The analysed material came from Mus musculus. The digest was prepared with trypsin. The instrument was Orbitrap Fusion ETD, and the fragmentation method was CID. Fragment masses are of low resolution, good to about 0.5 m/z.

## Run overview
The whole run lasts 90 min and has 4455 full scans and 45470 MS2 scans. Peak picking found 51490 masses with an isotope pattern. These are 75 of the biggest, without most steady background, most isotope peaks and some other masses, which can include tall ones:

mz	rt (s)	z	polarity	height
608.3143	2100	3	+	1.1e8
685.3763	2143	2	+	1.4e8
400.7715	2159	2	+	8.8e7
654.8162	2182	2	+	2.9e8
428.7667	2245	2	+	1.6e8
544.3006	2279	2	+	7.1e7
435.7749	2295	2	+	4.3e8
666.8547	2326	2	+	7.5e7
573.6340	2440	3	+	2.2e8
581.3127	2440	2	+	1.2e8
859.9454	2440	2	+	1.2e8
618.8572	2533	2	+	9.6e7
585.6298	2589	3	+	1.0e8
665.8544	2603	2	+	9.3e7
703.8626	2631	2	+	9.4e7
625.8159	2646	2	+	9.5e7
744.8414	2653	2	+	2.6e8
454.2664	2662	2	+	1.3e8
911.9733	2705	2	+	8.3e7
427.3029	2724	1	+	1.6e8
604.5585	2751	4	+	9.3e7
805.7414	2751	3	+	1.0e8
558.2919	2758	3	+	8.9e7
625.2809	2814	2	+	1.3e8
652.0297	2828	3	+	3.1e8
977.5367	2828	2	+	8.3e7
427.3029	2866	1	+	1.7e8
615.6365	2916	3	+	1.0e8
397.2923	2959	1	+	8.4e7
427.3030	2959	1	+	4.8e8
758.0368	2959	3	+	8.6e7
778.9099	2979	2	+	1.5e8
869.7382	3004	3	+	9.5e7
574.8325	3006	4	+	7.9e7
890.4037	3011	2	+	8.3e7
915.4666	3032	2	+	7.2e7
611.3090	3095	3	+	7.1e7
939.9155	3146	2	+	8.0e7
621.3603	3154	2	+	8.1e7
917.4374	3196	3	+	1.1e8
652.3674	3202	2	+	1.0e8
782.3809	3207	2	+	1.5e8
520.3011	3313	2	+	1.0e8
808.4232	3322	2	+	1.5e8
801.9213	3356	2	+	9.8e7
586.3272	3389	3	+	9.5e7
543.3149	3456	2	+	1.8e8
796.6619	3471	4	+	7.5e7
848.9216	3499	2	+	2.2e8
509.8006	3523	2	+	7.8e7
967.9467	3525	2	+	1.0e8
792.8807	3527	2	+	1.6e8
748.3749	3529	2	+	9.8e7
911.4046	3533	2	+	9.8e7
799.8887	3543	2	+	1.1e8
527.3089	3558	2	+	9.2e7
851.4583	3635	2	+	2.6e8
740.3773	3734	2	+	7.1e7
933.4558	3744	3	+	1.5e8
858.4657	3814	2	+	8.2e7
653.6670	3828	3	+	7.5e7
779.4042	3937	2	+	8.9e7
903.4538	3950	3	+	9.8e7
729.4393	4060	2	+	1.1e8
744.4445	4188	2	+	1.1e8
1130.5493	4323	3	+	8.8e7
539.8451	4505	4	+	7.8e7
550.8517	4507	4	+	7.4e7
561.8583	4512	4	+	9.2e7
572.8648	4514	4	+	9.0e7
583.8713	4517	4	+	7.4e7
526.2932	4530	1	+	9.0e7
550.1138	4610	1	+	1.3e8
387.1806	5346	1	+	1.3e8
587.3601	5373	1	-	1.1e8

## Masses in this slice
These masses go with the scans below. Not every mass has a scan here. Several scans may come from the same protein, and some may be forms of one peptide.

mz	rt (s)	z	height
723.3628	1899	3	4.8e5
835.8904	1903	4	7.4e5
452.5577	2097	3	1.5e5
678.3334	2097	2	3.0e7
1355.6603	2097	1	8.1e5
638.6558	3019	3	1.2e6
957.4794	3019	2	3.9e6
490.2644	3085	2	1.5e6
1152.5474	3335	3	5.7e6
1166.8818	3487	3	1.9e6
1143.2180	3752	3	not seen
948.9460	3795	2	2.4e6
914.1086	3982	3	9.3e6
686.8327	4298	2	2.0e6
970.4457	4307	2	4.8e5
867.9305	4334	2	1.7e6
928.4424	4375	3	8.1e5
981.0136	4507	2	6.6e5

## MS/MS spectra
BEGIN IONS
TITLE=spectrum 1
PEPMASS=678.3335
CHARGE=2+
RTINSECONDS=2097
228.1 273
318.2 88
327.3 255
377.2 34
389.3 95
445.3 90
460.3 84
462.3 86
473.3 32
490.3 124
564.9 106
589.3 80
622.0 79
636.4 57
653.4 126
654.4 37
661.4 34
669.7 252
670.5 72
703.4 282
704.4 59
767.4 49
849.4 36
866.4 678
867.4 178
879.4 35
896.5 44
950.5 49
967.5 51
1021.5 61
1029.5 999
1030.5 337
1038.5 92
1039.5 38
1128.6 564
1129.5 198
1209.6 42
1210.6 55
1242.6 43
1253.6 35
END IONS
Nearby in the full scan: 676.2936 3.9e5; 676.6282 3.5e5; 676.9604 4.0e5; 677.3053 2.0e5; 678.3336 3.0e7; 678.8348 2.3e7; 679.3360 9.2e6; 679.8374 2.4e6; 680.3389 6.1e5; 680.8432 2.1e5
Assigned peaks:
* 1029.5 = y9+
* 866.4 = y8+
* 1128.6 = y10+
* 1030.5 = y9+ M+1
* 703.4 = y7+
* 228.1 = b2+
* 327.3 = b3+
* 669.7 = precursor-H2O++
* 1129.5 = y10+ M+1
* 867.4 = y8+ M+1
* 653.4 = b5+
* 490.3 = b4+
* 564.9 = y10++
* 389.3 = y4+
* 1038.5 = b9+
* 318.2 = y3+
* 462.3 = a4+
* 460.3 = y5+
* 589.3 = y6+
* 622.0 = y11++
* 1021.5 = b9-NH3+
* 704.4 = y7+ M+1
* 636.4 = b5-NH3+
* 967.5 = b8+
* 767.4 = b6+
* 950.5 = b8-NH3+
* 896.5 = b7+
* 1242.6 = y11+
* 1209.6 = b11+
* 1039.5 = b9+ M+1
* 654.4 = b5+ M+1
* 849.4 = y8-NH3+
* 879.4 = b7-NH3+
* 473.3 = b4-NH3+
Candidate peptides:
#1 INVYYNEAAGNK - 99%
Protein: Tubulin beta-2A chain (Tubb2a, Q7TMM9)

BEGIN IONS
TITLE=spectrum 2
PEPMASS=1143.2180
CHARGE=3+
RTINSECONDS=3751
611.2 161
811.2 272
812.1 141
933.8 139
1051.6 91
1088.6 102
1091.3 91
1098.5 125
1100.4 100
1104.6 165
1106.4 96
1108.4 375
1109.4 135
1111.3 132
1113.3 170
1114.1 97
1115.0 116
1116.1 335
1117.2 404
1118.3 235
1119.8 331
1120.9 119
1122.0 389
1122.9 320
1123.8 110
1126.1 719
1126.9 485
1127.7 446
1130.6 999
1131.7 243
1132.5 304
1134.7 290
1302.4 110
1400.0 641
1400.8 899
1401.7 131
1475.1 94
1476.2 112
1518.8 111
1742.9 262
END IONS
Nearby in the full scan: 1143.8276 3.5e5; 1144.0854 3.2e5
Assigned peaks: -
Candidate peptides: no confident match

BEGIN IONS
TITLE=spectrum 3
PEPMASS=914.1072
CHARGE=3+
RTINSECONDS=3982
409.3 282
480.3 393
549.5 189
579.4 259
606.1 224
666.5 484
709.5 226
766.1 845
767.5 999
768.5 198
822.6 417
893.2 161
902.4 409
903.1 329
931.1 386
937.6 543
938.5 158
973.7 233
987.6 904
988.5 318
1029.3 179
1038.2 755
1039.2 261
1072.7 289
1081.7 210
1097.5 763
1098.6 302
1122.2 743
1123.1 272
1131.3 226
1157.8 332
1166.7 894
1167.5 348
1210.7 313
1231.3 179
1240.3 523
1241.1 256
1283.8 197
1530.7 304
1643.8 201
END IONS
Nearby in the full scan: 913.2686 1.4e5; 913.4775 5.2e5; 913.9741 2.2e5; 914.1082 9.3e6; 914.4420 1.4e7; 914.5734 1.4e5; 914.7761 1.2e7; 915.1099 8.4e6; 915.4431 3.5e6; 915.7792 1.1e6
Assigned peaks:
* 767.5 = y7+
* 987.6 = b17++
* 1166.7 = b21++
* 766.1 = b13++
* 1097.5 = y10+
* 1038.2 = b18++
* 1122.2 = b20-H2O++
* 937.6 = y9+
* 1240.3 = b22++
* 666.5 = y6+
* 822.6 = b14++
* 902.4 = b15++
* 480.3 = y4+
* 931.1 = b16++
* 1157.8 = b21-H2O++
* 1210.7 = y11+
* 1530.7 = b13+
* 1098.6 = y10+ M+1
* 1072.7 = b19-H2O++
* 409.3 = y3+
* 579.4 = y5+
* 709.5 = b12++
* 1131.3 = b20++
* 606.1 = y11++
* 1081.7 = b19++
* 1643.8 = b14+
* 768.5 = y7+ M+1
* 1283.8 = b23++
* 549.5 = y10++
* 1029.3 = b18-H2O++
* 1231.3 = b22-H2O++
* 938.5 = y9+ M+1
Candidate peptides:
#1 ADQELLMYSHDNIIC[Carbamidomethyl]GITSVAFSR - 99%
Protein: Guanine nucleotide-binding protein G(I)/G(S)/G(T) subunit beta-2 (Gnb2, P62880)

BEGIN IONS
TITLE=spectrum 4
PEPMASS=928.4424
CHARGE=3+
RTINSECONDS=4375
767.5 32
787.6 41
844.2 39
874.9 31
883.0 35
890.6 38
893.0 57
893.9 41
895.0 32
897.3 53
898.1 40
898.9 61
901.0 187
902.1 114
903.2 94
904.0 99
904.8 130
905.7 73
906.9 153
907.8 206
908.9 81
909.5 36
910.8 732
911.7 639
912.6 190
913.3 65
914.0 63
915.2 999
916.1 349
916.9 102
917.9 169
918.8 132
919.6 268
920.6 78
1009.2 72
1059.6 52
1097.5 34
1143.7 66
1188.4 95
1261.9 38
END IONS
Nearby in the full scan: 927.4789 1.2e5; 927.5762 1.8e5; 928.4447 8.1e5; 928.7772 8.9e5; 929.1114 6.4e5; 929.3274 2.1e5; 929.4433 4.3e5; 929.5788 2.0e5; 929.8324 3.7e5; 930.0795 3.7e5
Assigned peaks: -
Candidate peptides: unidentified

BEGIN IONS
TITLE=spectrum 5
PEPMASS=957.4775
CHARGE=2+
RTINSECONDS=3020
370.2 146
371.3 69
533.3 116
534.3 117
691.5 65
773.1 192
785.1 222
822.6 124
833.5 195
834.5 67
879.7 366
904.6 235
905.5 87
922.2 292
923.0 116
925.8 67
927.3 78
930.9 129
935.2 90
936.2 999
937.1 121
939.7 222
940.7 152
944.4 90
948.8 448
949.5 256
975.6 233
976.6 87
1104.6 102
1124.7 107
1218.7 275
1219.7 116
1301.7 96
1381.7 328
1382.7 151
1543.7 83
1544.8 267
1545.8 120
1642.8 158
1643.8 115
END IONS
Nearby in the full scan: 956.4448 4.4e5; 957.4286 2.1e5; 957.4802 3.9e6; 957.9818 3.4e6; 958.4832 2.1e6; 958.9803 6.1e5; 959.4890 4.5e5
Assigned peaks:
* 948.8 = precursor-H2O++
* 879.7 = y15++
* 1381.7 = y12+
* 1218.7 = y11+
* 1544.8 = y13+
* 904.6 = y8+
* 975.6 = y9+
* 833.5 = y7+
* 773.1 = y13++
* 1642.8 = b14+
* 1382.7 = y12+ M+1
* 370.2 = b3+
* 822.6 = y14++
* 1545.8 = y13+ M+1
* 534.3 = y4+
* 533.3 = b4+
* 1219.7 = y11+ M+1
* 1104.6 = y10+
* 976.6 = y9+ M+1
* 905.5 = y8+ M+1
* 1543.7 = b13+
* 371.3 = y3+
* 834.5 = y7+ M+1
* 691.5 = y12++
Candidate peptides:
#1 [Carbamyl]-INVYYNEAAGNKYVPR - 90%
Protein: Tubulin beta-2A chain (Tubb2a, Q7TMM9)

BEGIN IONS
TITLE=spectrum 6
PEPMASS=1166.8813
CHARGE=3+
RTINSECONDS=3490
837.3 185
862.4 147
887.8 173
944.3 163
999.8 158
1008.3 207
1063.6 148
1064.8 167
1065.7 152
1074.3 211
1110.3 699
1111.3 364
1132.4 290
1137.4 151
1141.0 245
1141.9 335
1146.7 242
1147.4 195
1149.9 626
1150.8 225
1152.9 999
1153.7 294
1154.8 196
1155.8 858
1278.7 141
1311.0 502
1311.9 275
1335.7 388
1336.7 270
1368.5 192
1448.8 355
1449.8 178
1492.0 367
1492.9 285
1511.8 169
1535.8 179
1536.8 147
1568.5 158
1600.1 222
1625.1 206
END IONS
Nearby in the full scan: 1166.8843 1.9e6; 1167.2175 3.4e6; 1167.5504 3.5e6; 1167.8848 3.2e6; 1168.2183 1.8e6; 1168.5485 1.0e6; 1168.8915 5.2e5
Assigned peaks:
* 1110.3 = y23++
* 1311.0 = y26++
* 1335.7 = y15+
* 1492.0 = y29++
* 1448.8 = y16+
* 1336.7 = y15+ M+1
* 1600.1 = y31++
* 1008.3 = y21++
* 1368.5 = y27++
* 837.3 = y18++
* 1535.8 = y17+
* 1449.8 = y16+ M+1
* 887.8 = y19++
* 944.3 = y20++
* 1063.6 = y11+
* 862.4 = y8+ or b7-NH3+
* 1536.8 = y17+ M+1
* 1278.7 = y14+
Candidate peptides:
#1 [Carbamyl]-KESESC[Carbamidomethyl]DC[Carbamidomethyl]LQGFQLTHSLGGGTGSGMGTLLISK - 75%
#2 another sequence or form - 25%
Protein: Tubulin beta-2A chain (Tubb2a, Q7TMM9) (or a close relative), if the peptide is right

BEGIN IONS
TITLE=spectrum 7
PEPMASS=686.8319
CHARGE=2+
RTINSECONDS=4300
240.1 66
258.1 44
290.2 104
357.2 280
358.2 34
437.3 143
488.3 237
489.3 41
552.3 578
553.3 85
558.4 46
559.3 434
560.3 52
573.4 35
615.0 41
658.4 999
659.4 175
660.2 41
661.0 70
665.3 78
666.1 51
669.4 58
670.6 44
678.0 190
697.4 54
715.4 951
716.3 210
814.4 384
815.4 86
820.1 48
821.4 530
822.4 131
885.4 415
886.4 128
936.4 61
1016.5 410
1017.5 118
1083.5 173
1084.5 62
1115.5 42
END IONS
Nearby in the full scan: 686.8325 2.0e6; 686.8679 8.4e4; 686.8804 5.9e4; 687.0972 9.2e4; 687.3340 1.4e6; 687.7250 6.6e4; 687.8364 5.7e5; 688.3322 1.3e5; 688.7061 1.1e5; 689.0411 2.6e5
Assigned peaks:
* 658.4 = b6+
* 715.4 = y5+
* 552.3 = y4+
* 821.4 = b7+
* 559.3 = b5+
* 885.4 = y7+
* 1016.5 = y8+
* 814.4 = y6+
* 357.2 = b3+
* 488.3 = b4+
* 716.3 = y5+ M+1
* 678.0 = precursor-H2O++
* 659.4 = b6+ M+1
* 1083.5 = b9+
* 437.3 = y3+
* 822.4 = b7+ M+1
* 886.4 = y7+ M+1
* 1017.5 = y8+ M+1
* 290.2 = y2+
* 815.4 = y6+ M+1
* 553.3 = y4+ M+1
* 240.1 = b2-H2O+
* 1084.5 = b9+ M+1
* 936.4 = b8+
* 697.4 = y5-H2O+
* 560.3 = b5+ M+1
* 558.4 = y9++
* 258.1 = b2+
* 1115.5 = y9+
* 489.3 = b4+ M+1
* 615.0 = y10++
Candidate peptides:
#1 [Carbamyl]-TLVMAVYDFDR - 90%
Protein: Synaptotagmin-1 (Syt1, P46096)

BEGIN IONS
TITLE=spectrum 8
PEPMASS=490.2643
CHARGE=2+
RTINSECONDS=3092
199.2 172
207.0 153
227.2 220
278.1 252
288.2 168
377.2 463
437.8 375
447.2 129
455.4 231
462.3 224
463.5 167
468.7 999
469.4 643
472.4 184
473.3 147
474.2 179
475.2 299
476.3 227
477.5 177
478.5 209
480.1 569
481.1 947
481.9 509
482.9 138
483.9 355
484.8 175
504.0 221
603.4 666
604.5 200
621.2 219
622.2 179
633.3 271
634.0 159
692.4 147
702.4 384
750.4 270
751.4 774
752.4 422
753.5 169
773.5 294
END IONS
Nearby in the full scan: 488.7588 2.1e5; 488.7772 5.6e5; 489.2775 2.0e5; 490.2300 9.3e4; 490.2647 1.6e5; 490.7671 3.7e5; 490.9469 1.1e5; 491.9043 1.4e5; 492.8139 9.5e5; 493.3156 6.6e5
Assigned peaks:
* 481.1 = precursor-H2O++
* 603.4 = y5+
* 377.2 = b3+
* 702.4 = y6+
* 773.5 = y7+
* 278.1 = b2+
* 604.5 = y5+ M+1
* 474.2 = b4-H2O+
* 288.2 = y2+
* 207.0 = b1+
* 692.4 = b6+
Candidate peptides:
#1 [Carbamyl]-YAVDTVLR - 80%
#2 another sequence or form - 20%
Protein: Brevican core protein (Bcan, Q61361), if the peptide is right

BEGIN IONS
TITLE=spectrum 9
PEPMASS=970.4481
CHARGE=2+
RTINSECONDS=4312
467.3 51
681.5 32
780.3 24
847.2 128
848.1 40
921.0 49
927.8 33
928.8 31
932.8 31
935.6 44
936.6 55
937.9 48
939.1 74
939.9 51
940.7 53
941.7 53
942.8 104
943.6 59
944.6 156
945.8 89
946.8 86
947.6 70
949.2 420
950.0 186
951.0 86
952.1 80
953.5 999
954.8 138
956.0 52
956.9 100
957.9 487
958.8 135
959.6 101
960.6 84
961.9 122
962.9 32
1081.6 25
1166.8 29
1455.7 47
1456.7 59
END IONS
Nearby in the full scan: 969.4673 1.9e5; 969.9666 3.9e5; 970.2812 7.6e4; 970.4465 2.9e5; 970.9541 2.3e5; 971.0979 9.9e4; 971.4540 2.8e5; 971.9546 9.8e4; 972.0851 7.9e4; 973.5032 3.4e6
Assigned peaks:
* 847.2 = y14++
* 467.3 = y3+
* 1455.7 = b13-H2O+
* 681.5 = y5+
* 1081.6 = y9+
Candidate peptides:
#1 [Carbamyl]-GFPGYMYTDLATIYER - 40%
#2 another sequence or form - 60%
Protein: V-type proton ATPase subunit B, brain isoform (Atp6v1b2, P62814) (or a close relative), if the peptide is right

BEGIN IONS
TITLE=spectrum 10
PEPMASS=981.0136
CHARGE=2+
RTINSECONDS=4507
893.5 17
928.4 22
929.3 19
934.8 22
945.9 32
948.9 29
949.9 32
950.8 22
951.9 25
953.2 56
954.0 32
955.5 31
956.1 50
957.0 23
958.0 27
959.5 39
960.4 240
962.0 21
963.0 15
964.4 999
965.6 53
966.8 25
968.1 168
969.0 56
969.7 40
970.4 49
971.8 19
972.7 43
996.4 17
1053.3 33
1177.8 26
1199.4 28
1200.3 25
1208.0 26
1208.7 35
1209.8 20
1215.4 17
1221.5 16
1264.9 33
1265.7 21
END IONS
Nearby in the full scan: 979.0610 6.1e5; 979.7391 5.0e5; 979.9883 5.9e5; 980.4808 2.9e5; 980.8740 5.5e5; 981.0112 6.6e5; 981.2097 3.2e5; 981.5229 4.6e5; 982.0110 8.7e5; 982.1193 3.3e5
Assigned peaks: -
Candidate peptides: no peptide assigned

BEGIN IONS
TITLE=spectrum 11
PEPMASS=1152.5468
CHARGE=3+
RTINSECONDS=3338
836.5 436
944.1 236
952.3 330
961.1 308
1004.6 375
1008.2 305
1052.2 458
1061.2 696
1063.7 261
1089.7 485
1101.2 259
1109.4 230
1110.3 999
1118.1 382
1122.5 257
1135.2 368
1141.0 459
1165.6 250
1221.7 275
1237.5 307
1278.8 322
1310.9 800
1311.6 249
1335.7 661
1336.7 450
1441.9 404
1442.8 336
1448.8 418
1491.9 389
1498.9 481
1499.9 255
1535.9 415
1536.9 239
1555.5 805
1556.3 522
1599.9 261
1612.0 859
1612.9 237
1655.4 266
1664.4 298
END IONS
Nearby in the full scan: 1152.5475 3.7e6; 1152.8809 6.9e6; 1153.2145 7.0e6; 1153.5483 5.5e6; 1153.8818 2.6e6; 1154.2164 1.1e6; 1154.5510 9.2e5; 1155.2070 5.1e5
Assigned peaks:
* 1110.3 = y23++
* 1612.0 = b31++
* 1555.5 = b30++
* 1310.9 = y26++
* 1061.2 = b18++
* 1335.7 = y15+
* 1089.7 = b19++
* 1498.9 = b29++
* 1336.7 = y15+ M+1
* 836.5 = b7+
* 1535.9 = y17+
* 1491.9 = y29++
* 1118.1 = b20++
* 1004.6 = b17++
* 1278.8 = y14+
* 961.1 = b16++
* 1237.5 = b10+
* 1008.2 = y21++
* 1664.4 = y32++
* 1221.7 = y13+
* 1655.4 = b32++ or y32-H2O++
* 1063.7 = y11+
* 1599.9 = y31++
* 1101.2 = y23-H2O++
* 1536.9 = y17+ M+1
* 944.1 = y20++
* 1109.4 = b9+
Candidate peptides:
#1 KESESC[Carbamidomethyl]DC[Carbamidomethyl]LQGFQLTHSLGGGTGSGMGTLLISK - 99%
Protein: Tubulin beta-2A chain (Tubb2a, Q7TMM9) (or a close relative)

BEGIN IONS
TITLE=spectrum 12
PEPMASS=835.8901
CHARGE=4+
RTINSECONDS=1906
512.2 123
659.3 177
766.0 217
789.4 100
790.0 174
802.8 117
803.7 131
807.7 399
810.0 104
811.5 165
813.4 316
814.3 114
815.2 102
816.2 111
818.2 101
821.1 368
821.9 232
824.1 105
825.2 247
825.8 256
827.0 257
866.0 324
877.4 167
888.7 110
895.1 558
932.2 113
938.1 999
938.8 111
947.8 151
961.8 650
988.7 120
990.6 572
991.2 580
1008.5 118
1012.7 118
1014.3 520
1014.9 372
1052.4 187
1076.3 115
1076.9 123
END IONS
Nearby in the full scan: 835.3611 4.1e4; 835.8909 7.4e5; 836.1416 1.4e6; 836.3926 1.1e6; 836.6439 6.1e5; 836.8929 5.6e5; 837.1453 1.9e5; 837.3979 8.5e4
Assigned peaks:
* 938.1 = y30+++
* 961.8 = y31+++
* 991.2 = y20++
* 990.6 = y32+++
* 895.1 = y29+++
* 1014.3 = y33+++
* 866.0 = y28+++
* 813.4 = y26+++ or y17++
* 766.0 = y24+++
* 659.3 = b7+
* 811.5 = y9+
* 512.2 = b6-H2O+
Candidate peptides:
#1 [Carbamyl]-AGEASAESTGAADGAAPEEGEAKKTEAPAAAGPEAK - 35%
#2 another sequence or form - 65%
Protein: Brain acid soluble protein 1 (Basp1, Q91XV3), if the peptide is right

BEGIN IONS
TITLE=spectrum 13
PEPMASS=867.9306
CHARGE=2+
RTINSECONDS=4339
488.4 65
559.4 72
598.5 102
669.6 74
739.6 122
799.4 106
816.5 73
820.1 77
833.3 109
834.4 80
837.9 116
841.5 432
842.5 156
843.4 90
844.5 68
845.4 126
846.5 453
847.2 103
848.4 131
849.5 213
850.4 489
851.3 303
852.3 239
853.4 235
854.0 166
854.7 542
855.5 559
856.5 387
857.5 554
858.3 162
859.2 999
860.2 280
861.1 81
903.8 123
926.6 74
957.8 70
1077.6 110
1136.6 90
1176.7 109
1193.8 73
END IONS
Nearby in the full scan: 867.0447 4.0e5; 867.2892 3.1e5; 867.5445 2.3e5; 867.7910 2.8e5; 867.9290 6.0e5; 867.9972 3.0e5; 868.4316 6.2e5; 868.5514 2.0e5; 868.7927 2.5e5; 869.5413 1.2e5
Assigned peaks:
* 859.2 = precursor-H2O++
* 739.6 = y12++
* 1077.6 = y8+
* 1176.7 = y9+
* 799.4 = y6+
* 559.4 = b5+
* 488.4 = b4+
Candidate peptides:
#1 [Carbamyl]-TLVMAVYDFDRFSK - 35%
#2 another sequence or form - 65%
Protein: Synaptotagmin-1 (Syt1, P46096), if the peptide is right

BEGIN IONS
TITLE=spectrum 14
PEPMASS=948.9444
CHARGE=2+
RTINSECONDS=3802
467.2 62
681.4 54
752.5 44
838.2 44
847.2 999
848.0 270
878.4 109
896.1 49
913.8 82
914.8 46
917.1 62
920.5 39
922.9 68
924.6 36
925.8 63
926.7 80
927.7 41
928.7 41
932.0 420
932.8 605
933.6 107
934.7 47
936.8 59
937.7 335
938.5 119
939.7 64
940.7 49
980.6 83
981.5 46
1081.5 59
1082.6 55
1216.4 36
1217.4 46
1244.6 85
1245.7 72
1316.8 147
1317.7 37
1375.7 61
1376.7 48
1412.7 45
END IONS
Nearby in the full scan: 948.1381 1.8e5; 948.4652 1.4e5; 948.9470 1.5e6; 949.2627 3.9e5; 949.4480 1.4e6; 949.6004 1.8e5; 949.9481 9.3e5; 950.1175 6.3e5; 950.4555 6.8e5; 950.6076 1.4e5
Assigned peaks:
* 847.2 = y14++
* 1244.6 = y10+
* 980.6 = y8+
* 1245.7 = y10+ M+1
* 467.2 = y3+
* 1375.7 = y11+
* 1081.5 = y9+
* 681.4 = y5+
* 1376.7 = y11+ M+1
* 981.5 = y8+ M+1
* 1412.7 = b13-H2O+
* 752.5 = y6+
* 920.5 = y15++
* 1216.4 = b11+
Candidate peptides:
#1 GFPGYMYTDLATIYER - 99%
Protein: V-type proton ATPase subunit B, brain isoform (Atp6v1b2, P62814) (or a close relative)

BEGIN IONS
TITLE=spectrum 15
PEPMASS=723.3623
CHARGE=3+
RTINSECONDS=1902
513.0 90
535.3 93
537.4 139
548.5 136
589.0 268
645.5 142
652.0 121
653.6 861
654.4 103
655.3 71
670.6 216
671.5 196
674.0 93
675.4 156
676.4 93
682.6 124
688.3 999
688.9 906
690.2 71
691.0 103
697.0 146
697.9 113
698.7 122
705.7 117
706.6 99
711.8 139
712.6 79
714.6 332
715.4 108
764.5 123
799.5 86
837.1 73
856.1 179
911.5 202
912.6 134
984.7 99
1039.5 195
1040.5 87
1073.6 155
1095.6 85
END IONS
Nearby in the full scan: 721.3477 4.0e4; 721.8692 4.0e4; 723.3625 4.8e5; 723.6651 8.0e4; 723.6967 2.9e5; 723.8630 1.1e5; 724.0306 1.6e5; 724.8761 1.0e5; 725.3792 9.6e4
Assigned peaks:
* 688.9 = b14-H2O++
* 714.6 = b7+
* 675.4 = y8+
* 1073.6 = y12+
* 537.4 = y12++
* 548.5 = b11++
* 513.0 = b10++
* 1095.6 = b11+
Candidate peptides:
#1 [Carbamidomethyl]-IKTDGAAPNVAPSDVGGGGGTNR - 35%
#2 another sequence or form - 65%
Protein: Contactin-1 (Cntn1, P12960), if the peptide is right

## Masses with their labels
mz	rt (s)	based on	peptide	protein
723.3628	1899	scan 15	[Carbamidomethyl]-IKTDGAAPNVAPSDVGGGGGTNR (only a guess)	Cntn1, if the peptide is right
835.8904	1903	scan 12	[Carbamyl]-AGEASAESTGAADGAAPEEGEAKKTEAPAAAGPEAK (only a guess)	Basp1, if the peptide is right
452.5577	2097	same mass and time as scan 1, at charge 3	INVYYNEAAGNK	Tubb2a
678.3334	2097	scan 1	INVYYNEAAGNK	Tubb2a
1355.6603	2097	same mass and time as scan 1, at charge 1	INVYYNEAAGNK	Tubb2a
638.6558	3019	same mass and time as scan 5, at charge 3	[Carbamyl]-INVYYNEAAGNKYVPR	Tubb2a
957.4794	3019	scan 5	[Carbamyl]-INVYYNEAAGNKYVPR	Tubb2a
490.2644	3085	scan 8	[Carbamyl]-YAVDTVLR (uncertain)	Bcan, if the peptide is right
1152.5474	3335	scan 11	KESESC[Carbamidomethyl]DC[Carbamidomethyl]LQGFQLTHSLGGGTGSGMGTLLISK	Tubb2a (or a close relative)
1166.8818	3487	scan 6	[Carbamyl]-KESESC[Carbamidomethyl]DC[Carbamidomethyl]LQGFQLTHSLGGGTGSGMGTLLISK (uncertain)	Tubb2a (or a close relative), if the peptide is right
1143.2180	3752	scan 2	not assigned	-
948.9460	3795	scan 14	GFPGYMYTDLATIYER	Atp6v1b2 (or a close relative)
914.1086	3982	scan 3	ADQELLMYSHDNIIC[Carbamidomethyl]GITSVAFSR	Gnb2
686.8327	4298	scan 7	[Carbamyl]-TLVMAVYDFDR	Syt1
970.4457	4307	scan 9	[Carbamyl]-GFPGYMYTDLATIYER (only a guess)	Atp6v1b2 (or a close relative), if the peptide is right
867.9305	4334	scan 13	[Carbamyl]-TLVMAVYDFDRFSK (only a guess)	Syt1, if the peptide is right
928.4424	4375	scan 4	not assigned	-
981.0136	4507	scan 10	not assigned	-

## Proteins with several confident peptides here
- Scans 1, 5 and 11: 3 peptides of Tubulin beta-2A chain (Tubb2a, Q7TMM9). These scans cover residues 47-62 and 122-154 of its 445 residues. 1 of the peptides could also come from a close relative. Scan 6 may belong here too.